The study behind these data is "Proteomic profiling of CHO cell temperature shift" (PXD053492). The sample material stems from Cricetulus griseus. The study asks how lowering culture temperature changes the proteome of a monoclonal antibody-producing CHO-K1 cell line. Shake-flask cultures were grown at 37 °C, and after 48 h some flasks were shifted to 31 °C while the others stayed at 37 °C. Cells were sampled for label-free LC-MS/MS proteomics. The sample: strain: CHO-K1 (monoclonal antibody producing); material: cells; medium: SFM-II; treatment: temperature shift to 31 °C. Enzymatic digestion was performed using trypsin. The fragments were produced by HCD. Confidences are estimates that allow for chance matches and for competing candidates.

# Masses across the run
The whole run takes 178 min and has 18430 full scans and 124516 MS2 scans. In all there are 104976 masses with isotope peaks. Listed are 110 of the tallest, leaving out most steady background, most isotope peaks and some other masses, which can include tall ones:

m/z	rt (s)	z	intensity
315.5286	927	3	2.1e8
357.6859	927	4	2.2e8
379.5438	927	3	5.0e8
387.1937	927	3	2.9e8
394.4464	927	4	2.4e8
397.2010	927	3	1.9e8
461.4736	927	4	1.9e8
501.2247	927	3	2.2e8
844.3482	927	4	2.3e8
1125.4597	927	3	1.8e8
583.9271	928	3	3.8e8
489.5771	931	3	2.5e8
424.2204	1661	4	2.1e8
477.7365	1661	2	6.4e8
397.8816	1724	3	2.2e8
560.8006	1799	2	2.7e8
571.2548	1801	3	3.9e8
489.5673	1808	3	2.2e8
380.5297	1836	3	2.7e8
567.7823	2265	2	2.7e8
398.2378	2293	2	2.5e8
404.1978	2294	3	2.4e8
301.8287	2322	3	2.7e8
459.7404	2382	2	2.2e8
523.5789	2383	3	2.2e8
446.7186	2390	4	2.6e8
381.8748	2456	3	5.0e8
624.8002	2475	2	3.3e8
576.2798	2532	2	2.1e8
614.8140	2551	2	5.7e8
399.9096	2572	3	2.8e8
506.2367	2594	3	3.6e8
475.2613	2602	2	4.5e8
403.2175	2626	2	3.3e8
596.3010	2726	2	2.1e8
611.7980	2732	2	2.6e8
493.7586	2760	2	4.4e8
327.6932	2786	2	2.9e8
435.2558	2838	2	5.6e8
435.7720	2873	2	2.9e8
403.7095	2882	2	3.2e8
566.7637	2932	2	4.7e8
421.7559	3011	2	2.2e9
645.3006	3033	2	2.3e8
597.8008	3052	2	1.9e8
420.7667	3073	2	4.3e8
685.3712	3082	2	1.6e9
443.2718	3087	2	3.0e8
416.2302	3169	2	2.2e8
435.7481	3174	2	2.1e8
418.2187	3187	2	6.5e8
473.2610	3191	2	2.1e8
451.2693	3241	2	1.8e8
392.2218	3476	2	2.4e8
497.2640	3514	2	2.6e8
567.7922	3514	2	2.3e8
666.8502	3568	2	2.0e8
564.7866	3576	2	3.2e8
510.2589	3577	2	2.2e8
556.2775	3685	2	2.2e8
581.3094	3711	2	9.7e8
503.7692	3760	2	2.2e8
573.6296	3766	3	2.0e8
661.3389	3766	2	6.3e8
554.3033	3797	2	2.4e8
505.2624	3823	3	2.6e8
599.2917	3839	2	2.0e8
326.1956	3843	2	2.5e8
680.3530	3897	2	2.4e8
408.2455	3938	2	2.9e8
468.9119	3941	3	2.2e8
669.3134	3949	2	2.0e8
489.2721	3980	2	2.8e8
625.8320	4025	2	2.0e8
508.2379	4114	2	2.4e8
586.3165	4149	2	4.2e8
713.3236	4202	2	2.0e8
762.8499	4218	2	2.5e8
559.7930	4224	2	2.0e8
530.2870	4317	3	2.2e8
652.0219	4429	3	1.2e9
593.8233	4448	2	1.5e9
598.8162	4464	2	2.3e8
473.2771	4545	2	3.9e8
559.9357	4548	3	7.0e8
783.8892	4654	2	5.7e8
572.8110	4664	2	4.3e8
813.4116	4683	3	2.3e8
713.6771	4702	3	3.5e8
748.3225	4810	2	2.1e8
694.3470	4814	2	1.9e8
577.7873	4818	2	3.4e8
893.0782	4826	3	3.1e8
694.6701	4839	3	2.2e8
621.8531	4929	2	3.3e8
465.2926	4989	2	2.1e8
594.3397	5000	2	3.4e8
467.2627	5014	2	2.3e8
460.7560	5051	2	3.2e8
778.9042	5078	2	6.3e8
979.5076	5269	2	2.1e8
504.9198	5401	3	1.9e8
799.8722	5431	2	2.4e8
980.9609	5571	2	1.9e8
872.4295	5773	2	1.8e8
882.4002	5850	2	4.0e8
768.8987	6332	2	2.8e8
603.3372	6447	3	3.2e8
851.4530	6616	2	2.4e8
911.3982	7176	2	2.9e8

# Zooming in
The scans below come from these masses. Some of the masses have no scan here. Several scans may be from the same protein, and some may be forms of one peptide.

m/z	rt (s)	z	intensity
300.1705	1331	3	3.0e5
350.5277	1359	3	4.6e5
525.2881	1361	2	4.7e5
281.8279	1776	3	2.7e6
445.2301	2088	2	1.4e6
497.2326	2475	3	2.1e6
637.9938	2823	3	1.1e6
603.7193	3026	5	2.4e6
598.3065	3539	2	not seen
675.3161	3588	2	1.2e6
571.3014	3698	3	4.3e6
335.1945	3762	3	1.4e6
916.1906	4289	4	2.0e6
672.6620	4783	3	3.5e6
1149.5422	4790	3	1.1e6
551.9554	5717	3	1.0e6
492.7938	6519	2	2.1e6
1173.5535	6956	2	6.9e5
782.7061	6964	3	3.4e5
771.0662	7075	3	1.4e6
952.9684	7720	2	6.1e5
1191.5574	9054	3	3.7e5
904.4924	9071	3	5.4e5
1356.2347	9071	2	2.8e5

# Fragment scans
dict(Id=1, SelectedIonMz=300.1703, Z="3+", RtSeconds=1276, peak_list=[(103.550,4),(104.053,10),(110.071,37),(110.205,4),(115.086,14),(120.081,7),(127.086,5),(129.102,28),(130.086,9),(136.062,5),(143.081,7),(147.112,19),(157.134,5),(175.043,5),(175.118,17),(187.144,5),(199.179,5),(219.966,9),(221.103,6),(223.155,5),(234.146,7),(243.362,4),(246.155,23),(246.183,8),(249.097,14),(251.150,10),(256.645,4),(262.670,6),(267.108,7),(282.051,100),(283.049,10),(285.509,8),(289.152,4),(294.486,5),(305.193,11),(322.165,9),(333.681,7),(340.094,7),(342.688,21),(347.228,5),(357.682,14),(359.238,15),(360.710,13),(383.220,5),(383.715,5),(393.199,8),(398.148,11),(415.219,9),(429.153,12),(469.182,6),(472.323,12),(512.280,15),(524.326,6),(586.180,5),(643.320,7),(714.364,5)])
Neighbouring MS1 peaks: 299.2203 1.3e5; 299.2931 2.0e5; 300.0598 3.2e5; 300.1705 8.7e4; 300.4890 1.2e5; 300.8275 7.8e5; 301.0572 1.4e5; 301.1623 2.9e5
Possible peptides:
- LAAGGPWAR, favoured, 70%
- TIHAELSK, outside chance, 15%
Peak assignments under the best match:
- 175.118: y1
- 246.155: y2
- 643.320: y6
- 322.165: y6^2
- 714.364: y7
- 357.682: y7^2
- 393.199: y8^2
- 157.134: a2
- 294.486: precursor-NH3^3

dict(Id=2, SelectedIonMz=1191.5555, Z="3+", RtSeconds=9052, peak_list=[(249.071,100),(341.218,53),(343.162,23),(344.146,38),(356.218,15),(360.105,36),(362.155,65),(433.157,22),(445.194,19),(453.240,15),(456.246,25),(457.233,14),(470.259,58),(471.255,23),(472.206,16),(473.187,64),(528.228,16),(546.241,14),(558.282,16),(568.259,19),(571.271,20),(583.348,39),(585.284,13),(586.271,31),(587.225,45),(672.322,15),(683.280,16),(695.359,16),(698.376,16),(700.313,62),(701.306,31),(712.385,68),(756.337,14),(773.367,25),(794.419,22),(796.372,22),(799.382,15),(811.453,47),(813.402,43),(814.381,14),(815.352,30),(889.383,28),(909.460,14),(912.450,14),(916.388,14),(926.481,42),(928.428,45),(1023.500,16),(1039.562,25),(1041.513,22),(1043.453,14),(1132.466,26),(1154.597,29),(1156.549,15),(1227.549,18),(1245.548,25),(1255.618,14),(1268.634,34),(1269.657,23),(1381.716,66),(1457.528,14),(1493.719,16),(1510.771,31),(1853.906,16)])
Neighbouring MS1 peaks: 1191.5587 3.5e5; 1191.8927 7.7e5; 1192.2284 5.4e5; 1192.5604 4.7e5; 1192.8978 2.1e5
Possible peptides:
- NLLELEVDLDNLELDDIDTTDINLDEDILDD, probable, 90%
Peak assignments:
- 249.071: y2
- 362.155: y3
- 341.218: b3
- 470.259: b4
- 583.348: b5
- 712.385: b6
- 811.453: b7
- 926.481: b8
- 1039.562: b9
- 1154.597: b10
- 1268.634: b11
- 1381.716: b12
- 1510.771: b13
- 1853.906: b16
- 344.146: y3-H2O
- 457.233: y4-H2O
- 1043.453: y9-H2O
- 695.359: b6-NH3
- 909.460: b8-NH3
- 343.162: int. LDN
- 356.218: int. LLE
- 360.105: int. DED
- 433.157: int. DTTD
- 445.194: int. DIDT
- 456.246: int. LDNL
- 472.206: int. DNLE
- 473.187: int. ELDD

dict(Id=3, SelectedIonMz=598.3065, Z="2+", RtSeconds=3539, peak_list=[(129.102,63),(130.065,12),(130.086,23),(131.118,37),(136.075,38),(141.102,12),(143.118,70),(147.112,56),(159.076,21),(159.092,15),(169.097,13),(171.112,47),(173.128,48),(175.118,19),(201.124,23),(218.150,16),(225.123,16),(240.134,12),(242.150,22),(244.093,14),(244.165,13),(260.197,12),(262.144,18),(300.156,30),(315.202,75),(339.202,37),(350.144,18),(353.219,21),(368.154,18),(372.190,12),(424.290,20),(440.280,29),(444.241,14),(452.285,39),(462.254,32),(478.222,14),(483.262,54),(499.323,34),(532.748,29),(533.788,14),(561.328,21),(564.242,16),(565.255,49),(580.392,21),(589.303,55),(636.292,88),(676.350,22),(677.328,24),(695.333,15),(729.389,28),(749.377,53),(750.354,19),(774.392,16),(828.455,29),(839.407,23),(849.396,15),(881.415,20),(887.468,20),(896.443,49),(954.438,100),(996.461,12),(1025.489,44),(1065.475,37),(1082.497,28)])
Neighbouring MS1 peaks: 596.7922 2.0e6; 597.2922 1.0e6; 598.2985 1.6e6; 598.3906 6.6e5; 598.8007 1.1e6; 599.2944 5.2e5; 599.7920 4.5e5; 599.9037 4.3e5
Possible peptides:
- ETHVDLWPAK, secure, 99%
Peak assignments:
- 147.112: y1
- 218.150: y2
- 315.202: y3
- 729.389: y6
- 828.455: y7
- 483.262: y8^2
- 533.788: y9^2
- 368.154: b3
- 695.333: b6
- 881.415: b7
- 129.102: y1-H2O
- 130.086: y1-NH3
- 201.124: y2-NH3
- 350.144: b3-H2O
- 564.242: b5-H2O
- 677.328: b6-H2O
- 589.303: precursor-H2O^2
- 159.092: imm. W
Likely co-fragmented peptide: AVEFLASSESR, charge 2, m/z 598.30; its peaks: b2 171.112, y1 175.118, b3 300.156, y4 478.222, y5 565.255, y6 636.292, y7 749.377, y8 896.443, y9 1025.489

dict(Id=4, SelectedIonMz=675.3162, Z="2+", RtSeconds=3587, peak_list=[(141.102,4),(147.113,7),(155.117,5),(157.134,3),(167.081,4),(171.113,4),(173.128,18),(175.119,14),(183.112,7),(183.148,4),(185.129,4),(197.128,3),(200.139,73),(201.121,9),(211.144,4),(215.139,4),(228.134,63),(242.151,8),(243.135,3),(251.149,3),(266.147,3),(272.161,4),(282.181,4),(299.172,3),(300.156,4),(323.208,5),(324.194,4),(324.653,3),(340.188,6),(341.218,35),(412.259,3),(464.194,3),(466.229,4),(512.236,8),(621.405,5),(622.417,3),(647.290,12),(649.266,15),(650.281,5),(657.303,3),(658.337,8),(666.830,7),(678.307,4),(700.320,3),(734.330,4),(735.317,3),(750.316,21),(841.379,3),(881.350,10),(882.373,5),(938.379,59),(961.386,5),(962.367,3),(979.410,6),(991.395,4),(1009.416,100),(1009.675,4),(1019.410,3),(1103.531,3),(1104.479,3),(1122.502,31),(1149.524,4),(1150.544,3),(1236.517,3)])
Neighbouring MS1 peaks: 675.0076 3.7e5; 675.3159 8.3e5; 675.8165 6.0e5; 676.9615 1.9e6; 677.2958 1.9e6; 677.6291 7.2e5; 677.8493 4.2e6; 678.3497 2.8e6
Possible peptides:
- NLIAGMTGQC(+57.02)ER, secure, 99%
Peak assignments:
- 175.119: y1
- 464.194: y3
- 649.266: y5
- 750.316: y6
- 881.350: y7
- 938.379: y8
- 1009.416: y9
- 1122.502: y10
- 228.134: b2
- 341.218: b3
- 412.259: b4
- 991.395: y9-H2O
- 1104.479: y10-H2O
- 323.208: b3-H2O
- 324.194: b3-NH3
- 200.139: a2
- 157.134: int. IA-CO
- 185.129: int. IA
- 242.151: int. IAG

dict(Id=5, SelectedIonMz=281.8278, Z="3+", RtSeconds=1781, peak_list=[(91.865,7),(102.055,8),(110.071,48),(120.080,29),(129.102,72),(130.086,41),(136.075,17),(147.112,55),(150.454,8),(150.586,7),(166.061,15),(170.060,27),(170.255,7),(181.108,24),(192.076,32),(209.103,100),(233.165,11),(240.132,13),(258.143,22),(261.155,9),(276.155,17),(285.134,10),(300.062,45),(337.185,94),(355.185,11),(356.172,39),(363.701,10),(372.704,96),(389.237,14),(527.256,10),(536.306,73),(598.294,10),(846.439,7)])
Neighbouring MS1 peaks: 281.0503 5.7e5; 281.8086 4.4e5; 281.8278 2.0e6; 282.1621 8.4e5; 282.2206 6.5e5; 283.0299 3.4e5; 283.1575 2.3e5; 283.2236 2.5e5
Possible peptides:
- VAHFLEK, secure, 99%
Peak assignments:
- 147.112: y1
- 276.155: y2
- 389.237: y3
- 536.306: y4
- 337.185: y5^2
- 372.704: y6^2
- 129.102: y1-H2O
- 130.086: y1-NH3
- 258.143: y2-H2O
- 363.701: y6-H2O^2
- 181.108: int. AH-CO
- 209.103: int. AH
- 285.134: int. HF
- 356.172: int. AHF
- 527.256: int. HFLE
- 102.055: imm. E
- 110.071: imm. H
- 120.080: imm. F

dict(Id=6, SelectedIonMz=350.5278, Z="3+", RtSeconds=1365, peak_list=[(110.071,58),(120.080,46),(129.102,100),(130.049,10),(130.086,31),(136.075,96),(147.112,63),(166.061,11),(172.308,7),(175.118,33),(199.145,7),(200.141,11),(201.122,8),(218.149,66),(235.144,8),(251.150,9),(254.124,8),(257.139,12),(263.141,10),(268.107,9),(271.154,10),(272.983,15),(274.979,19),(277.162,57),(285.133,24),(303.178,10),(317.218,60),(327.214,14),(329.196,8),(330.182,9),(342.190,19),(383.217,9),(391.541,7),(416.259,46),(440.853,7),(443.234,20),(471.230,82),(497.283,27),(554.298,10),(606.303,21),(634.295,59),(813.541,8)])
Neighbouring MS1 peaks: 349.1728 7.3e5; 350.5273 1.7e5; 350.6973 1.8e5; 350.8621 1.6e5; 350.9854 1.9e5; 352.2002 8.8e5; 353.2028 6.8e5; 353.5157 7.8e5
Possible peptides:
- NRAEYVVAK, secure, 99%
Peak assignments:
- 147.112: y1
- 218.149: y2
- 317.218: y3
- 271.154: b2
- 342.190: b3
- 471.230: b4
- 634.295: b5
- 129.102: y1-H2O
- 130.086: y1-NH3
- 200.141: y2-H2O
- 201.122: y2-NH3
- 254.124: b2-NH3
- 443.234: b8-H2O^2
- 199.145: int. VV
- 235.144: int. YV-CO
- 263.141: int. YV
- 136.075: imm. Y

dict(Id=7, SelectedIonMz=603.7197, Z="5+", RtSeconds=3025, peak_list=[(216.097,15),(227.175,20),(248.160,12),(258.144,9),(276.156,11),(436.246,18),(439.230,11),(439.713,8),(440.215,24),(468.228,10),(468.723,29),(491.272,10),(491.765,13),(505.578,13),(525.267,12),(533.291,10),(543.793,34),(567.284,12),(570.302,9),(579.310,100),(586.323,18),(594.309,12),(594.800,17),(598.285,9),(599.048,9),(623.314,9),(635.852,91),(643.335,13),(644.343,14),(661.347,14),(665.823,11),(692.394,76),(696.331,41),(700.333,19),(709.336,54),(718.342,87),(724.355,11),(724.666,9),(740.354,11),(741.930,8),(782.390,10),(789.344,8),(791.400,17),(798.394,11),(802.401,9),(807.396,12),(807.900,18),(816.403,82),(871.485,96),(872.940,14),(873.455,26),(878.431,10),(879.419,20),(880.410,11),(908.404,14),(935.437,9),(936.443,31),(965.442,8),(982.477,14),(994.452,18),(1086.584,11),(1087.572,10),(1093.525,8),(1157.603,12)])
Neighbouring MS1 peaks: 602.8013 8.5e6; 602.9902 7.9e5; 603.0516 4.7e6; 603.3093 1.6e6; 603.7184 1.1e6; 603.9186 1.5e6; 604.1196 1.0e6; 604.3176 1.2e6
Possible peptides:
- TTVHQEPDGKPASSPVILASQPIQKEEK, secure, 99%
Peak assignments:
- 276.156: y2
- 533.291: y4
- 661.347: y5
- 871.485: y7
- 436.246: y7^2
- 1086.584: y9
- 543.793: y9^2
- 1157.603: y10
- 579.310: y10^2
- 635.852: y11^2
- 692.394: y12^2
- 741.930: y13^2
- 439.230: b4
- 567.284: b5
- 696.331: b6
- 908.404: b8
- 965.442: b9
- 1093.525: b10
- 718.342: b14^2
- 816.403: b16^2
- 872.940: b17^2
- 258.144: y2-H2O
- 643.335: y5-H2O
- 491.272: y8-H2O^2
- 491.765: y8-NH3^2
- 570.302: y10-H2O^2
- 665.823: b13-H2O^2
- 709.336: b14-H2O^2
- 807.396: b16-H2O^2
- 807.900: b16-NH3^2
- 880.410: a8
- 216.097: int. SQ
- 227.175: int. IL
- 440.215: int. PASSP

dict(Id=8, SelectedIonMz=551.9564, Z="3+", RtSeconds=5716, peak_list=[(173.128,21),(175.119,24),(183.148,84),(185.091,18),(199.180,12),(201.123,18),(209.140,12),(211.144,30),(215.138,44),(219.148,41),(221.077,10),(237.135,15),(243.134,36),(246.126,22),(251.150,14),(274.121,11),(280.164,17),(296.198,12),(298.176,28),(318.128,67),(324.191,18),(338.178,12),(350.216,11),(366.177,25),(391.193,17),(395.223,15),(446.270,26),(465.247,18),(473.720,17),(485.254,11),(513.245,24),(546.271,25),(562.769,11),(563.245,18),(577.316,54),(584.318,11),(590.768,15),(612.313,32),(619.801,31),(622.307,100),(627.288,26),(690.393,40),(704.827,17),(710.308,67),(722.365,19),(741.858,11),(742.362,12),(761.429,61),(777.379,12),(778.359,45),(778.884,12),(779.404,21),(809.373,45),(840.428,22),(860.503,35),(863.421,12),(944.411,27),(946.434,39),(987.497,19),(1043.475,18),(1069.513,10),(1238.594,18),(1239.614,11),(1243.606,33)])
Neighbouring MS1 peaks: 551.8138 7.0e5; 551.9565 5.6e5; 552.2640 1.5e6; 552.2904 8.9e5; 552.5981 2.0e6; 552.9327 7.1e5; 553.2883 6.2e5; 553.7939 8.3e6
Possible peptides:
- PLSLPSLHVFGDTDR, secure, 99%
Peak assignments:
- 175.119: y1
- 391.193: y3
- 563.245: y5
- 710.308: y6
- 809.373: y7
- 946.434: y8
- 473.720: y8^2
- 1243.606: y11
- 622.307: y11^2
- 722.365: y13^2
- 211.144: b2
- 298.176: b3
- 280.164: b3-H2O
- 183.148: a2
- 350.216: int. LHV

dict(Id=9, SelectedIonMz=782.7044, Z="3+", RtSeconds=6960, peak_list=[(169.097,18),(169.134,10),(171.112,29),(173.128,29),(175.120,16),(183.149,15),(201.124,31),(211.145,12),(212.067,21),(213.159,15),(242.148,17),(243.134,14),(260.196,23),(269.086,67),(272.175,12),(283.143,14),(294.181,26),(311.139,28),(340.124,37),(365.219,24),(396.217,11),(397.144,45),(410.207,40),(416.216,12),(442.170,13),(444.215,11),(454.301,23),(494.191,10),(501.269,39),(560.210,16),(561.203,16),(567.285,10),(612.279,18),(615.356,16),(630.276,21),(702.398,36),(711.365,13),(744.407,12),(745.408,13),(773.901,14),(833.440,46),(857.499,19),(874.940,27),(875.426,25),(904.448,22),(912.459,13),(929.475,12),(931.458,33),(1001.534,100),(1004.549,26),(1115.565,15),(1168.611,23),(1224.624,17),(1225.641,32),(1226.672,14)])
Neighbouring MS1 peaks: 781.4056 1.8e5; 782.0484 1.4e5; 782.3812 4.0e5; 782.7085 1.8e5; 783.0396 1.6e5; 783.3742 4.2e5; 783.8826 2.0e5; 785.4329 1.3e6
Possible peptides:
- GIEGSWVDIC(+57.02)NNPAMEAEILK, probable, 90%
Peak assignments:
- 260.196: y2
- 702.398: y6
- 833.440: y7
- 1001.534: y9
- 501.269: y9^2
- 1115.565: y10
- 171.112: b2
- 444.215: b5
- 630.276: b6
- 612.279: b6-H2O

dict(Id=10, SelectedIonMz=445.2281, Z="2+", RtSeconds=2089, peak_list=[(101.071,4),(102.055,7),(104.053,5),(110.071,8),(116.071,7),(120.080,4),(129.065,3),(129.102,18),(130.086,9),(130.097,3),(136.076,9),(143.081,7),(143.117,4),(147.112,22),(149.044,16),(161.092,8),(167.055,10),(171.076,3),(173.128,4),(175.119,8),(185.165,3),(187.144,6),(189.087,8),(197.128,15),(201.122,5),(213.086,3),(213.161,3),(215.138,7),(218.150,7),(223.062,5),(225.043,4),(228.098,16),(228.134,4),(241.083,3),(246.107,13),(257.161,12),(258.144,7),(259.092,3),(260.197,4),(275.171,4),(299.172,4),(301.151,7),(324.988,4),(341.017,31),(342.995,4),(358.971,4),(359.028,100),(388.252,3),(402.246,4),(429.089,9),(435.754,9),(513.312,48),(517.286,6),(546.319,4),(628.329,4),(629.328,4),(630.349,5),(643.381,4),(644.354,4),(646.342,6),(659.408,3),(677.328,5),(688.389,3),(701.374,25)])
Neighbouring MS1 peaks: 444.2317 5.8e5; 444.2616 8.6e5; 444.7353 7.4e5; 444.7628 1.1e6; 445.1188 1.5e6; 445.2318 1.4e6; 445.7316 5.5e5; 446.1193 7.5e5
Possible peptides:
- STGMPAAVR, probable, 95%
Peak assignments:
- 175.119: y1
- 513.312: y5
- 257.161: y5^2
- 644.354: y6
- 701.374: y7
- 189.087: b2
- 246.107: b3
- 171.076: b2-H2O
- 228.098: b3-H2O
- 161.092: a2
- 104.053: imm. M

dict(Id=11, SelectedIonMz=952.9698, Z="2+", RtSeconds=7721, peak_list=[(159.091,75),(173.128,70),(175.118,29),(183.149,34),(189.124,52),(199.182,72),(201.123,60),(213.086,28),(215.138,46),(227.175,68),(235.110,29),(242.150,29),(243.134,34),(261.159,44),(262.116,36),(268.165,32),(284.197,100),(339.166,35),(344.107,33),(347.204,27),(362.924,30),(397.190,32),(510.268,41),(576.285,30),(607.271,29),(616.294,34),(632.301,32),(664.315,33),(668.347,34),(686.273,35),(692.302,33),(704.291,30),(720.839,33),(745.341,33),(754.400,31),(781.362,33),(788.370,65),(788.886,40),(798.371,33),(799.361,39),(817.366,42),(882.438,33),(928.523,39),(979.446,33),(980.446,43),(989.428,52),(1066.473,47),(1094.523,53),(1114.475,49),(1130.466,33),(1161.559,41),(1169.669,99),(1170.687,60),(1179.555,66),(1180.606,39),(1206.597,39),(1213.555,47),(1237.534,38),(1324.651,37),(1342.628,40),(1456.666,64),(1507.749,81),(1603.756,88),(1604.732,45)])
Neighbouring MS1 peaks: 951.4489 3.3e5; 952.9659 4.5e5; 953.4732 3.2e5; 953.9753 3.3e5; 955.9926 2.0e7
Possible peptides:
- SFKPDFGAESIYGGFLLG, probable, 90%
Peak assignments:
- 189.124: y2
- 235.110: b2
- 979.446: b9
- 1066.473: b10
- 1179.555: b11
- 1342.628: b12
- 1456.666: b14
- 1603.756: b15
- 284.197: y3-H2O
- 1161.559: b11-H2O

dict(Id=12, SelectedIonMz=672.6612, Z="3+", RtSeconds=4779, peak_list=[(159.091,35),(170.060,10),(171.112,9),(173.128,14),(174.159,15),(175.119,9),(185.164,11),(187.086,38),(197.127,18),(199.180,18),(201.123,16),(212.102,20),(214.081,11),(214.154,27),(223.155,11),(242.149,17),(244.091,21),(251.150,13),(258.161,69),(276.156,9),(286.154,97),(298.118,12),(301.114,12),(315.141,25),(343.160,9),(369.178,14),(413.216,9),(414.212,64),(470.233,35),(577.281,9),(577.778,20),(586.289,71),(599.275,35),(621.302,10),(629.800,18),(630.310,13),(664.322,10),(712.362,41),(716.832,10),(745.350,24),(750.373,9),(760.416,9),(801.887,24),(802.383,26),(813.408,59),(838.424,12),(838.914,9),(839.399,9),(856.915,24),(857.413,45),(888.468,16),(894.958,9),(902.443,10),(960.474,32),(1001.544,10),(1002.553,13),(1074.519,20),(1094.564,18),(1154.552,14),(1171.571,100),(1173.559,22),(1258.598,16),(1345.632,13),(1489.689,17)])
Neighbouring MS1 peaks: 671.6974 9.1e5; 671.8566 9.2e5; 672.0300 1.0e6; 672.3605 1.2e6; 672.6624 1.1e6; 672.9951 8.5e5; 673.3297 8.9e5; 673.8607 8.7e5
Possible peptides:
- VWQLGSSSPNFTLEGHEK, secure, 99%
Peak assignments:
- 276.156: y2
- 413.216: y3
- 470.233: y4
- 599.275: y5
- 712.362: y6
- 813.408: y7
- 960.474: y8
- 1074.519: y9
- 1171.571: y10
- 586.289: y10^2
- 1258.598: y11
- 629.800: y11^2
- 1345.632: y12
- 716.832: y13^2
- 1489.689: y14
- 745.350: y14^2
- 801.887: y15^2
- 286.154: b2
- 414.212: b3
- 1154.552: y10-NH3
- 577.281: y10-H2O^2
- 577.778: y10-NH3^2
- 664.322: y12-H2O^2
- 856.915: y16-H2O^2
- 857.413: y16-NH3^2
- 258.161: a2
- 171.112: int. LG
- 212.102: int. PN
- 214.154: int. QL-CO
- 242.149: int. QL
- 315.141: int. WQ
- 159.091: imm. W
- 802.383: y15^2 isotope

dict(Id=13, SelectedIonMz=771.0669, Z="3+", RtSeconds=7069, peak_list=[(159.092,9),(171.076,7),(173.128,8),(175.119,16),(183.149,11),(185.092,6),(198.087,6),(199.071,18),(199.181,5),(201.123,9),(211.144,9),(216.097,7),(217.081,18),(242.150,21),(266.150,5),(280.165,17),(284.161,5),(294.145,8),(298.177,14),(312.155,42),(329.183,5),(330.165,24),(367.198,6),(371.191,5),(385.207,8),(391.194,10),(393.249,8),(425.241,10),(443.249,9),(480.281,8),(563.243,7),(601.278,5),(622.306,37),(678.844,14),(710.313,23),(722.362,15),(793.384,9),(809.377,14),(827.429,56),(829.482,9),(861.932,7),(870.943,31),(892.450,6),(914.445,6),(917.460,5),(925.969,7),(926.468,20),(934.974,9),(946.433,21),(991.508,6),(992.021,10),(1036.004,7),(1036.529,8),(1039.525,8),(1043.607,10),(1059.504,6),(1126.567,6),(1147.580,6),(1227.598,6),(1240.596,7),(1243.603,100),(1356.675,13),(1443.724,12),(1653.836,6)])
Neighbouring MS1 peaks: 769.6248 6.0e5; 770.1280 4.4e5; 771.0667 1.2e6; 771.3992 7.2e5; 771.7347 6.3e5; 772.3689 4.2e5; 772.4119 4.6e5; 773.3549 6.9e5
Compared with scan 8, the neutral mass is about 657.33 Da heavier. Shared peaks include that scan's y3, y5, y6, y7, y8, y11, y11^2 and y13^2.
Possible peptides:
- ESILQSPLSLPSLHVFGDTDR, secure, 99%
Peak assignments:
- 175.119: y1
- 391.194: y3
- 563.243: y5
- 710.313: y6
- 809.377: y7
- 946.433: y8
- 1059.504: y9
- 1243.603: y11
- 622.306: y11^2
- 1356.675: y12
- 678.844: y12^2
- 1443.724: y13
- 722.362: y13^2
- 1653.836: y15
- 827.429: y15^2
- 870.943: y16^2
- 934.974: y17^2
- 991.508: y18^2
- 217.081: b2
- 330.165: b3
- 443.249: b4
- 861.932: y16-H2O^2
- 925.969: y17-H2O^2
- 926.468: y17-NH3^2
- 199.071: b2-H2O
- 312.155: b3-H2O
- 425.241: b4-H2O
- 173.128: int. SI-CO
- 183.149: int. PL-CO
- 185.092: int. SP
- 198.087: int. QS-H2O
- 201.123: int. SI
- 211.144: int. PL
- 216.097: int. QS
- 242.150: int. LQ
- 280.165: int. SPL-H2O
- 298.177: int. SPL
- 329.183: int. LQS
- 385.207: int. SPLS

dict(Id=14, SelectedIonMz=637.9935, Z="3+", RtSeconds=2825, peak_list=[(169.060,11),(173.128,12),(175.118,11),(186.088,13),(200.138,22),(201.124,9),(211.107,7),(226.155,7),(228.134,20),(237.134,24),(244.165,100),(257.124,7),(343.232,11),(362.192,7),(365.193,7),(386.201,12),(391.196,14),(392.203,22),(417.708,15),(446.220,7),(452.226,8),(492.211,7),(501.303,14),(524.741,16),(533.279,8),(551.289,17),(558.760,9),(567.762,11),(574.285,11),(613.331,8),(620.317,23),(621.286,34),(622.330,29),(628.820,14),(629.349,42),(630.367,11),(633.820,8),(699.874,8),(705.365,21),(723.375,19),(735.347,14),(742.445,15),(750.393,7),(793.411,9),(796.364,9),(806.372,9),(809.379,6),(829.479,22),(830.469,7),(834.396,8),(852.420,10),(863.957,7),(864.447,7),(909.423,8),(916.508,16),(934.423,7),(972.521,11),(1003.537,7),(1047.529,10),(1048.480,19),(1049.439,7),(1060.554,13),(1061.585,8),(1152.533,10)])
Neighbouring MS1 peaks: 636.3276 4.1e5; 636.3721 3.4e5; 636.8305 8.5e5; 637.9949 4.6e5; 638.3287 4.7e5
Possible peptides:
- VHQSVATEGSSSIQSAVPK, secure, 99%
Peak assignments:
- 244.165: y2
- 343.232: y3
- 501.303: y5
- 742.445: y7
- 829.479: y8
- 916.508: y9
- 1003.537: y10
- 1060.554: y11
- 237.134: b2
- 365.193: b3
- 452.226: b4
- 551.289: b5
- 622.330: b6
- 723.375: b7
- 362.192: b7^2
- 852.420: b8
- 226.155: y2-H2O
- 533.279: b5-H2O
- 705.365: b7-H2O
- 417.708: b8-H2O^2
- 446.220: b9-H2O^2
- 1152.533: b12-H2O
- 173.128: int. SI-CO
- 201.124: int. SI
- 386.201: int. QSVA

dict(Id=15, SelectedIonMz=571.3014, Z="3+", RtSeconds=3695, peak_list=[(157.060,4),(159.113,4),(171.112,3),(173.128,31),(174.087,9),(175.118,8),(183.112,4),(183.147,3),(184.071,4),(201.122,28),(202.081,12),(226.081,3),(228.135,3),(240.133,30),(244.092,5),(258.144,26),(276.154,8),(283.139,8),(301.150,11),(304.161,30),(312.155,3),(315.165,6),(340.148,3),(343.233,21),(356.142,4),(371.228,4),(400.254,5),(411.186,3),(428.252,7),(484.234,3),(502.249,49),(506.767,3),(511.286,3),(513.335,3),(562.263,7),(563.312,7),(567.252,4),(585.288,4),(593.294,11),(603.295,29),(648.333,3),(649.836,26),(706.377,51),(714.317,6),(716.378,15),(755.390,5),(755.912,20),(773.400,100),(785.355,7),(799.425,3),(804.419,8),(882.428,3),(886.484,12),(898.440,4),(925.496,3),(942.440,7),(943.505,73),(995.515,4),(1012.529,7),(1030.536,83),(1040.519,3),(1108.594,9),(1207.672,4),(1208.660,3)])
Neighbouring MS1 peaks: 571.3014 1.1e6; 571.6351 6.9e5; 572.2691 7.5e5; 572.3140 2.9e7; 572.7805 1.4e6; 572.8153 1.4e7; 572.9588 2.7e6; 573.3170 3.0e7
Possible peptides:
- NSVLLSRPEISPDER, secure, 99%
Peak assignments:
- 175.118: y1
- 304.161: y2
- 593.294: y10^2
- 649.836: y11^2
- 706.377: y12^2
- 755.912: y13^2
- 799.425: y14^2
- 202.081: b2
- 301.150: b3
- 184.071: b2-H2O
- 283.139: b3-H2O
- 174.087: a2

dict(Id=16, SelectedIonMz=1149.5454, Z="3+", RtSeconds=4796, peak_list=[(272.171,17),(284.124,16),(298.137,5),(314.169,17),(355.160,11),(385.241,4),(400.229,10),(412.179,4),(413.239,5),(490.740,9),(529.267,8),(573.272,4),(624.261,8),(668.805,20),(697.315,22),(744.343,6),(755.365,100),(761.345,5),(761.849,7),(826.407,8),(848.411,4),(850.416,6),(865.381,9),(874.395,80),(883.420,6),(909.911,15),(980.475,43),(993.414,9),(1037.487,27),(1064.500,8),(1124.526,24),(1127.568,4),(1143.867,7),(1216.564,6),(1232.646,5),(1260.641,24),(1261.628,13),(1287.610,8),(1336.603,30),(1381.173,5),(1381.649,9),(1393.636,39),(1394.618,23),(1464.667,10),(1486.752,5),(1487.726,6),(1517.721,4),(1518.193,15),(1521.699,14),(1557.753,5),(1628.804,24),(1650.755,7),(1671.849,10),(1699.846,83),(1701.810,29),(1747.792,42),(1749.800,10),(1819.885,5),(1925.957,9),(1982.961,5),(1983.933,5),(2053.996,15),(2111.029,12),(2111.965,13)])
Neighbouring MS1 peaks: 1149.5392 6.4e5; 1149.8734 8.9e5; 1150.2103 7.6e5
Possible peptides:
- AELVC(+57.02)LSGPHPVPEAAAPEGAGPDSGPGAPEEQPR, secure, 99%
Peak assignments:
- 272.171: y2
- 400.229: y3
- 529.267: y4
- 755.365: y6
- 826.407: y7
- 883.420: y8
- 980.475: y9
- 490.740: y9^2
- 1037.487: y10
- 1124.526: y11
- 1336.603: y13
- 668.805: y13^2
- 1393.636: y14
- 697.315: y14^2
- 1464.667: y15
- 1521.699: y16
- 761.345: y16^2
- 1650.755: y17
- 1747.792: y18
- 874.395: y18^2
- 909.911: y19^2
- 1517.721: y31^2
- 314.169: b3
- 413.239: b4
- 573.272: b5
- 1064.500: b10
- 1260.641: b12
- 1486.752: b14
- 1557.753: b15
- 1628.804: b16
- 1699.846: b17
- 850.416: b17^2
- 1925.957: b19
- 1982.961: b20
- 2053.996: b21
- 2111.029: b22
- 865.381: y18-H2O^2
- 385.241: a4
- 1232.646: a12
- 1671.849: a17
- 1143.867: precursor-NH3^3
- 284.124: int. PEG
- 298.137: int. PEA
- 355.160: int. EQP
- 412.179: int. PEGAG
- 761.849: y16^2 isotope

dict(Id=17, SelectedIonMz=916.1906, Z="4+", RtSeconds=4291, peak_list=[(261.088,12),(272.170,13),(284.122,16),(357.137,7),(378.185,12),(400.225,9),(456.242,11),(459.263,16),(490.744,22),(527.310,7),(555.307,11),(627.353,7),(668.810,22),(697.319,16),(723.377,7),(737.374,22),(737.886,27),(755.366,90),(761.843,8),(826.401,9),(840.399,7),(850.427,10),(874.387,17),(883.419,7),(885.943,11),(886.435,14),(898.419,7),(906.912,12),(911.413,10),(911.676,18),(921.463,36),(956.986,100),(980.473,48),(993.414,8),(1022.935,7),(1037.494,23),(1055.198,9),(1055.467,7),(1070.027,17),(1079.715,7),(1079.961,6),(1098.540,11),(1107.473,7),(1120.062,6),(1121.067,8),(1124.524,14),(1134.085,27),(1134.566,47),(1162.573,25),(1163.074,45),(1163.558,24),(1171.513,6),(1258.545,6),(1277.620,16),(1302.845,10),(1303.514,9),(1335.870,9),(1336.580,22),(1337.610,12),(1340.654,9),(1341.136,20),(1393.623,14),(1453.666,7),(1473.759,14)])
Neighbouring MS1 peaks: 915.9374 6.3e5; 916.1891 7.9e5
Possible peptides:
- GRAELVC(+57.02)LSGPHPVPEAAAPEGAGPDSGPGAPEEQPR at M+2, secure, 99%
Peak assignments:
- 272.170: y2
- 400.225: y3
- 755.366: y6
- 378.185: y6^2
- 826.401: y7
- 883.419: y8
- 980.473: y9
- 490.744: y9^2
- 1037.494: y10
- 1124.524: y11
- 1336.580: y13
- 668.810: y13^2
- 1393.623: y14
- 697.319: y14^2
- 874.387: y18^2
- 1337.610: y28^2
- 1277.620: b12
- 1473.759: b14
- 737.374: b14^2
- 850.427: b16^2
- 885.943: b17^2
- 921.463: b18^2
- 956.986: b19^2
- 1070.027: b21^2
- 1098.540: b22^2
- 1134.085: b23^2
- 1162.573: b24^2
- 1340.654: b28^2
- 911.413: precursor-NH3^4
- 284.122: int. PEG
- 357.137: int. GPDS
- 1163.074: b24^2 isotope

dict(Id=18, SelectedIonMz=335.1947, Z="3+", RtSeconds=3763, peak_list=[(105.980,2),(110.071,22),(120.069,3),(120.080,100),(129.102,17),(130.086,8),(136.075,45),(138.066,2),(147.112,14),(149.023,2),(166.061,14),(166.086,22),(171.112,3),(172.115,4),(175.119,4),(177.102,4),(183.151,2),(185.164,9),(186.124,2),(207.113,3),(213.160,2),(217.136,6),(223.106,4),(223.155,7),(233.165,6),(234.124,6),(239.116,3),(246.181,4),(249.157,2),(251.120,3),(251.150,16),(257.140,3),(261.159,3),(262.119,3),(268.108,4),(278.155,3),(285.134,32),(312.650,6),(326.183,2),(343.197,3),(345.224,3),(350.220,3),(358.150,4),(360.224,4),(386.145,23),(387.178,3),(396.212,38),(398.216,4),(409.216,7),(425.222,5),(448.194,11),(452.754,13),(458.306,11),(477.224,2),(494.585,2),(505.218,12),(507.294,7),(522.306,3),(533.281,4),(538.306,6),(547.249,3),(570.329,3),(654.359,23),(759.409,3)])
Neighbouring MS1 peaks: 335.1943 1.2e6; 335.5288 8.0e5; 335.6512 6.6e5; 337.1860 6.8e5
Possible peptides:
- VLHFFNVK, secure, 99%
Peak assignments:
- 147.112: y1
- 246.181: y2
- 360.224: y3
- 507.294: y4
- 654.359: y5
- 396.212: y6^2
- 452.754: y7^2
- 213.160: b2
- 350.220: b3
- 129.102: y1-H2O
- 130.086: y1-NH3
- 343.197: y3-NH3
- 185.164: a2
- 223.155: int. LH-CO
- 234.124: int. FN-CO
- 251.150: int. LH
- 257.140: int. HF-CO
- 262.119: int. FN
- 285.134: int. HF
- 398.216: int. LHF
- 110.071: imm. H
- 120.080: imm. F

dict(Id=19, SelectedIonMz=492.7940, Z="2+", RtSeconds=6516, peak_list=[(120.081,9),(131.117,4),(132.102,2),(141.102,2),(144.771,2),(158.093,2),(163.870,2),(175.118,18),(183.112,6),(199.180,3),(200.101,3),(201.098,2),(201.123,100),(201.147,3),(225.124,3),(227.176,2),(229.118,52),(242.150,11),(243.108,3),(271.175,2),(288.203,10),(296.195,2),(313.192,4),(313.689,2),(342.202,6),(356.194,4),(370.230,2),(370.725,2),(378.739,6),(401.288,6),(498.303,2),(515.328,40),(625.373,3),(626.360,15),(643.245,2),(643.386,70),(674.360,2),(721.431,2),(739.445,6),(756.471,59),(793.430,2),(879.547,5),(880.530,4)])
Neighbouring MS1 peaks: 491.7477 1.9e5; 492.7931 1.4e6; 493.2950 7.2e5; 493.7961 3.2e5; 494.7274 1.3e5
Possible peptides:
- DLLQNLLR, secure, 99%
Peak assignments:
- 175.118: y1
- 288.203: y2
- 401.288: y3
- 515.328: y4
- 643.386: y5
- 756.471: y6
- 378.739: y6^2
- 229.118: b2
- 342.202: b3
- 158.093: y1-NH3
- 271.175: y2-NH3
- 498.303: y4-NH3
- 626.360: y5-NH3
- 313.689: y5-NH3^2
- 739.445: y6-NH3
- 370.230: y6-NH3^2
- 201.123: a2
- 199.180: int. LL-CO
- 227.176: int. LL
- 242.150: int. LQ
- 243.108: int. QN
- 356.194: int. LQN

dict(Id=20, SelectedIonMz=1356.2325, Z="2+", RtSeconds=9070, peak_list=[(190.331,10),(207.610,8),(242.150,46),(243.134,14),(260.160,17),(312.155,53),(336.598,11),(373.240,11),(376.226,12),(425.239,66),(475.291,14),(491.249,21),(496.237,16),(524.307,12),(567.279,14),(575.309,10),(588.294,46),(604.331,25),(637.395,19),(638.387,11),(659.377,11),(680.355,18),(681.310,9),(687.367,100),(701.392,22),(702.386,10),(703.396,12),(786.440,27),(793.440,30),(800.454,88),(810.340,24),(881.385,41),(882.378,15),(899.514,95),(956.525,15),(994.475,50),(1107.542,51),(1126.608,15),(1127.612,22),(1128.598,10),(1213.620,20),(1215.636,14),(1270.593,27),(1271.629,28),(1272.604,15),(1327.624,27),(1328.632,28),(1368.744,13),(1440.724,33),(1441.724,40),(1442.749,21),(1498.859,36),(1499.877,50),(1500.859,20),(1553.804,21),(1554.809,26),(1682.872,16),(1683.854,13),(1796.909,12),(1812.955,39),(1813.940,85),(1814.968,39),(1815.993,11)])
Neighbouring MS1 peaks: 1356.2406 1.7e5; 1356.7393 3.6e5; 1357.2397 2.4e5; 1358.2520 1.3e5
Possible peptides:
- IVPVDIYVPGC(+57.02)PPTAEALLYGILQL, probable, 90%
Peak assignments:
- 260.160: y2
- 373.240: y3
- 1498.859: y14
- 1812.955: y17
- 524.307: b5
- 637.395: b6
- 800.454: b7
- 899.514: b8
- 1213.620: b11
- 242.150: y2-H2O
- 243.134: y2-NH3
- 312.155: int. PVD
- 425.239: int. PVDI
- 491.249: int. VDIY
- 496.237: int. PPTAE
- 567.279: int. PPTAEA
- 687.367: int. PVDIYV

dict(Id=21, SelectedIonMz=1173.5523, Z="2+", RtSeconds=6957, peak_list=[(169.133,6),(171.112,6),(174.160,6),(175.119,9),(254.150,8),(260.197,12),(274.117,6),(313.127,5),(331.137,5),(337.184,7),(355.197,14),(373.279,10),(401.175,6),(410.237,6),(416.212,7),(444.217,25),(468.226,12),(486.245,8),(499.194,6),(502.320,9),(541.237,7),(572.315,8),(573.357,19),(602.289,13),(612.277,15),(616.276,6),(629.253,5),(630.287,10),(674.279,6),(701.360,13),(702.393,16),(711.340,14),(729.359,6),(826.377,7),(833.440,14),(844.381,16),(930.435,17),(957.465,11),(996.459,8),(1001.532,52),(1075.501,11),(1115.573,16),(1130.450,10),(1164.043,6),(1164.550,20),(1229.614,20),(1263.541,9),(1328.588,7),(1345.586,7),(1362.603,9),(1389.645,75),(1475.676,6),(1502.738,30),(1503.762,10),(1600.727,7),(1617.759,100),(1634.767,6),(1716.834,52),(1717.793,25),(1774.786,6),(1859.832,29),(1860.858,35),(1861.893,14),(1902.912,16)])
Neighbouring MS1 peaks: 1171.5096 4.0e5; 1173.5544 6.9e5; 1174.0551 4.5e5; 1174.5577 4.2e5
The same neutral mass as scan 9, at another charge and at about the same time. Recurring here: scan 9's b2, b6, y2, y6, y7, y9 and y10.
Possible peptides:
- GIEGSWVDIC(+57.02)NNPAMEAEILK, secure, 99%
Peak assignments:
- 260.197: y2
- 373.279: y3
- 502.320: y4
- 573.357: y5
- 702.393: y6
- 833.440: y7
- 1001.532: y9
- 1115.573: y10
- 1229.614: y11
- 1389.645: y12
- 1502.738: y13
- 1617.759: y14
- 1716.834: y15
- 1902.912: y16
- 171.112: b2
- 630.287: b6
- 729.359: b7
- 844.381: b8
- 957.465: b9
- 1345.586: b12
- 1600.727: y14-NH3
- 612.277: b6-H2O
- 711.340: b7-H2O
- 826.377: b8-H2O
- 602.289: a6
- 701.360: a7
- 1164.550: precursor-H2O^2
- 274.117: int. SW
- 313.127: int. GSW-H2O
- 331.137: int. GSW

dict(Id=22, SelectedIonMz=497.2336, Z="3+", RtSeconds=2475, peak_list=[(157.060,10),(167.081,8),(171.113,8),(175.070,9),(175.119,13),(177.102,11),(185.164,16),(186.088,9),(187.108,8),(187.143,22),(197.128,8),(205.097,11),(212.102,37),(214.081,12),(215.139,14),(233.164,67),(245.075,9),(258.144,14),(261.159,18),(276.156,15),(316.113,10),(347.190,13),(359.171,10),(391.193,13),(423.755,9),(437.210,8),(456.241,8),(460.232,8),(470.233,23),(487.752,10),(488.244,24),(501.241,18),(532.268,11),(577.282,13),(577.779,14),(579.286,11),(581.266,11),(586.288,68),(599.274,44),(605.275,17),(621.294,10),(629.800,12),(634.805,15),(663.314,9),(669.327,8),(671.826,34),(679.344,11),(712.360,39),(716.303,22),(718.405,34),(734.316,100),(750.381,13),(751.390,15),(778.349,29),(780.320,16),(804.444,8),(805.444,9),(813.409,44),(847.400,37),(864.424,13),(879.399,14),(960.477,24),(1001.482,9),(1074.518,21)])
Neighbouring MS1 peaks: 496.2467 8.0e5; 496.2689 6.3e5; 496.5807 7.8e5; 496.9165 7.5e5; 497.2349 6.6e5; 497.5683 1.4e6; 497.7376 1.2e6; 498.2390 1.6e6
Relative to scan 12, the neutral mass is about 526.28 Da lighter. The peaks in common include that scan's y4, y5, y6, y7, y8, y9, y10^2 and y11^2.
Possible peptides:
- GSSSPNFTLEGHEK, secure, 99%
Peak assignments:
- 276.156: y2
- 470.233: y4
- 599.274: y5
- 712.360: y6
- 813.409: y7
- 960.477: y8
- 1074.518: y9
- 586.288: y10^2
- 629.800: y11^2
- 258.144: y2-H2O
- 581.266: y5-H2O
- 577.282: y10-H2O^2
- 577.779: y10-NH3^2
- 621.294: y11-NH3^2
- 214.081: b3-H2O
- 359.171: int. PNF
- 437.210: int. LEGH

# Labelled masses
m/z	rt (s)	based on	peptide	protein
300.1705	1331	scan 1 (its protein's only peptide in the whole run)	LAAGGPWAR (uncertain)	Delta like canonical Notch ligand 3 (A0A8C2MLN7), if the peptide is right (rests on one peptide)
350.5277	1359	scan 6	NRAEYVVAK	Ndufs7
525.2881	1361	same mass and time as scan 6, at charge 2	NRAEYVVAK	Ndufs7
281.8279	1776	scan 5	VAHFLEK	Copb2
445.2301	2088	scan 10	STGMPAAVR	Sec24d
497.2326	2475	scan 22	GSSSPNFTLEGHEK	Copb2
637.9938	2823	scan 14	VHQSVATEGSSSIQSAVPK	Ndufs7
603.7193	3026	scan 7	TTVHQEPDGKPASSPVILASQPIQKEEK	Copb2
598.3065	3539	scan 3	ETHVDLWPAK	Copb2
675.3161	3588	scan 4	NLIAGMTGQC(+57.02)ER	long-chain-fatty-acid--CoA ligase (A0A8C2M8S7)
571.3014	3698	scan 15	NSVLLSRPEISPDER	Sec24d
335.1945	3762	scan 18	VLHFFNVK	Sec24d
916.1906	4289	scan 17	GRAELVC(+57.02)LSGPHPVPEAAAPEGAGPDSGPGAPEEQPR at M+2	2-(3-amino-3-carboxypropyl)histidine synthase subunit 1 (G3HVC7)
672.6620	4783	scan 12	VWQLGSSSPNFTLEGHEK	Copb2
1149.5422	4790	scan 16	AELVC(+57.02)LSGPHPVPEAAAPEGAGPDSGPGAPEEQPR	2-(3-amino-3-carboxypropyl)histidine synthase subunit 1 (G3HVC7)
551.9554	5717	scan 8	PLSLPSLHVFGDTDR	2-(3-amino-3-carboxypropyl)histidine synthase subunit 1 (G3HVC7)
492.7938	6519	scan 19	DLLQNLLR	Cdk5
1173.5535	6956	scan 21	GIEGSWVDIC(+57.02)NNPAMEAEILK	long-chain-fatty-acid--CoA ligase (A0A8C2M8S7)
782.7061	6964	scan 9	GIEGSWVDIC(+57.02)NNPAMEAEILK	long-chain-fatty-acid--CoA ligase (A0A8C2M8S7)
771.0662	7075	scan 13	ESILQSPLSLPSLHVFGDTDR	2-(3-amino-3-carboxypropyl)histidine synthase subunit 1 (G3HVC7)
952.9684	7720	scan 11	SFKPDFGAESIYGGFLLG	Copb2
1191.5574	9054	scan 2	NLLELEVDLDNLELDDIDTTDINLDEDILDD	Copb2
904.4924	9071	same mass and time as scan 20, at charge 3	IVPVDIYVPGC(+57.02)PPTAEALLYGILQL	Ndufs7
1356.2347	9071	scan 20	IVPVDIYVPGC(+57.02)PPTAEALLYGILQL	Ndufs7

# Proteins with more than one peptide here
- Scans 2, 3, 5, 7, 11, 12 and 22: 7 peptides of Coatomer subunit beta' (Copb2, A0A8C2L9G7). These scans cover residues 169-186, 423-440, 621-627, 813-822 and 847-905 of its 905 residues.
- Scans 4, 9 and 21: 2 peptides of long-chain-fatty-acid--CoA ligase (LOC100772169, A0A8C2M8S7). These scans cover residues 294-305 and 631-651 of its 711 residues.
- Scans 6, 14 and 20: 3 peptides of NADH dehydrogenase [ubiquinone] iron-sulfur protein 7, mitochondrial (Ndufs7, G3HF74). These scans cover residues 30-48, 64-72 and 179-203 of its 219 residues.
- Scans 8, 13, 16 and 17: 4 peptides of 2-(3-amino-3-carboxypropyl)histidine synthase subunit 1 (I79_014912, G3HVC7). These scans cover residues 466-502 and 591-611 of its 658 residues.
- Scans 10, 15 and 18: 3 peptides of Protein transport protein Sec24D isoform X2 (Sec24d, A0A9J7FAJ7). These scans cover residues 479-486, 838-852 and 885-893 of its 1018 residues.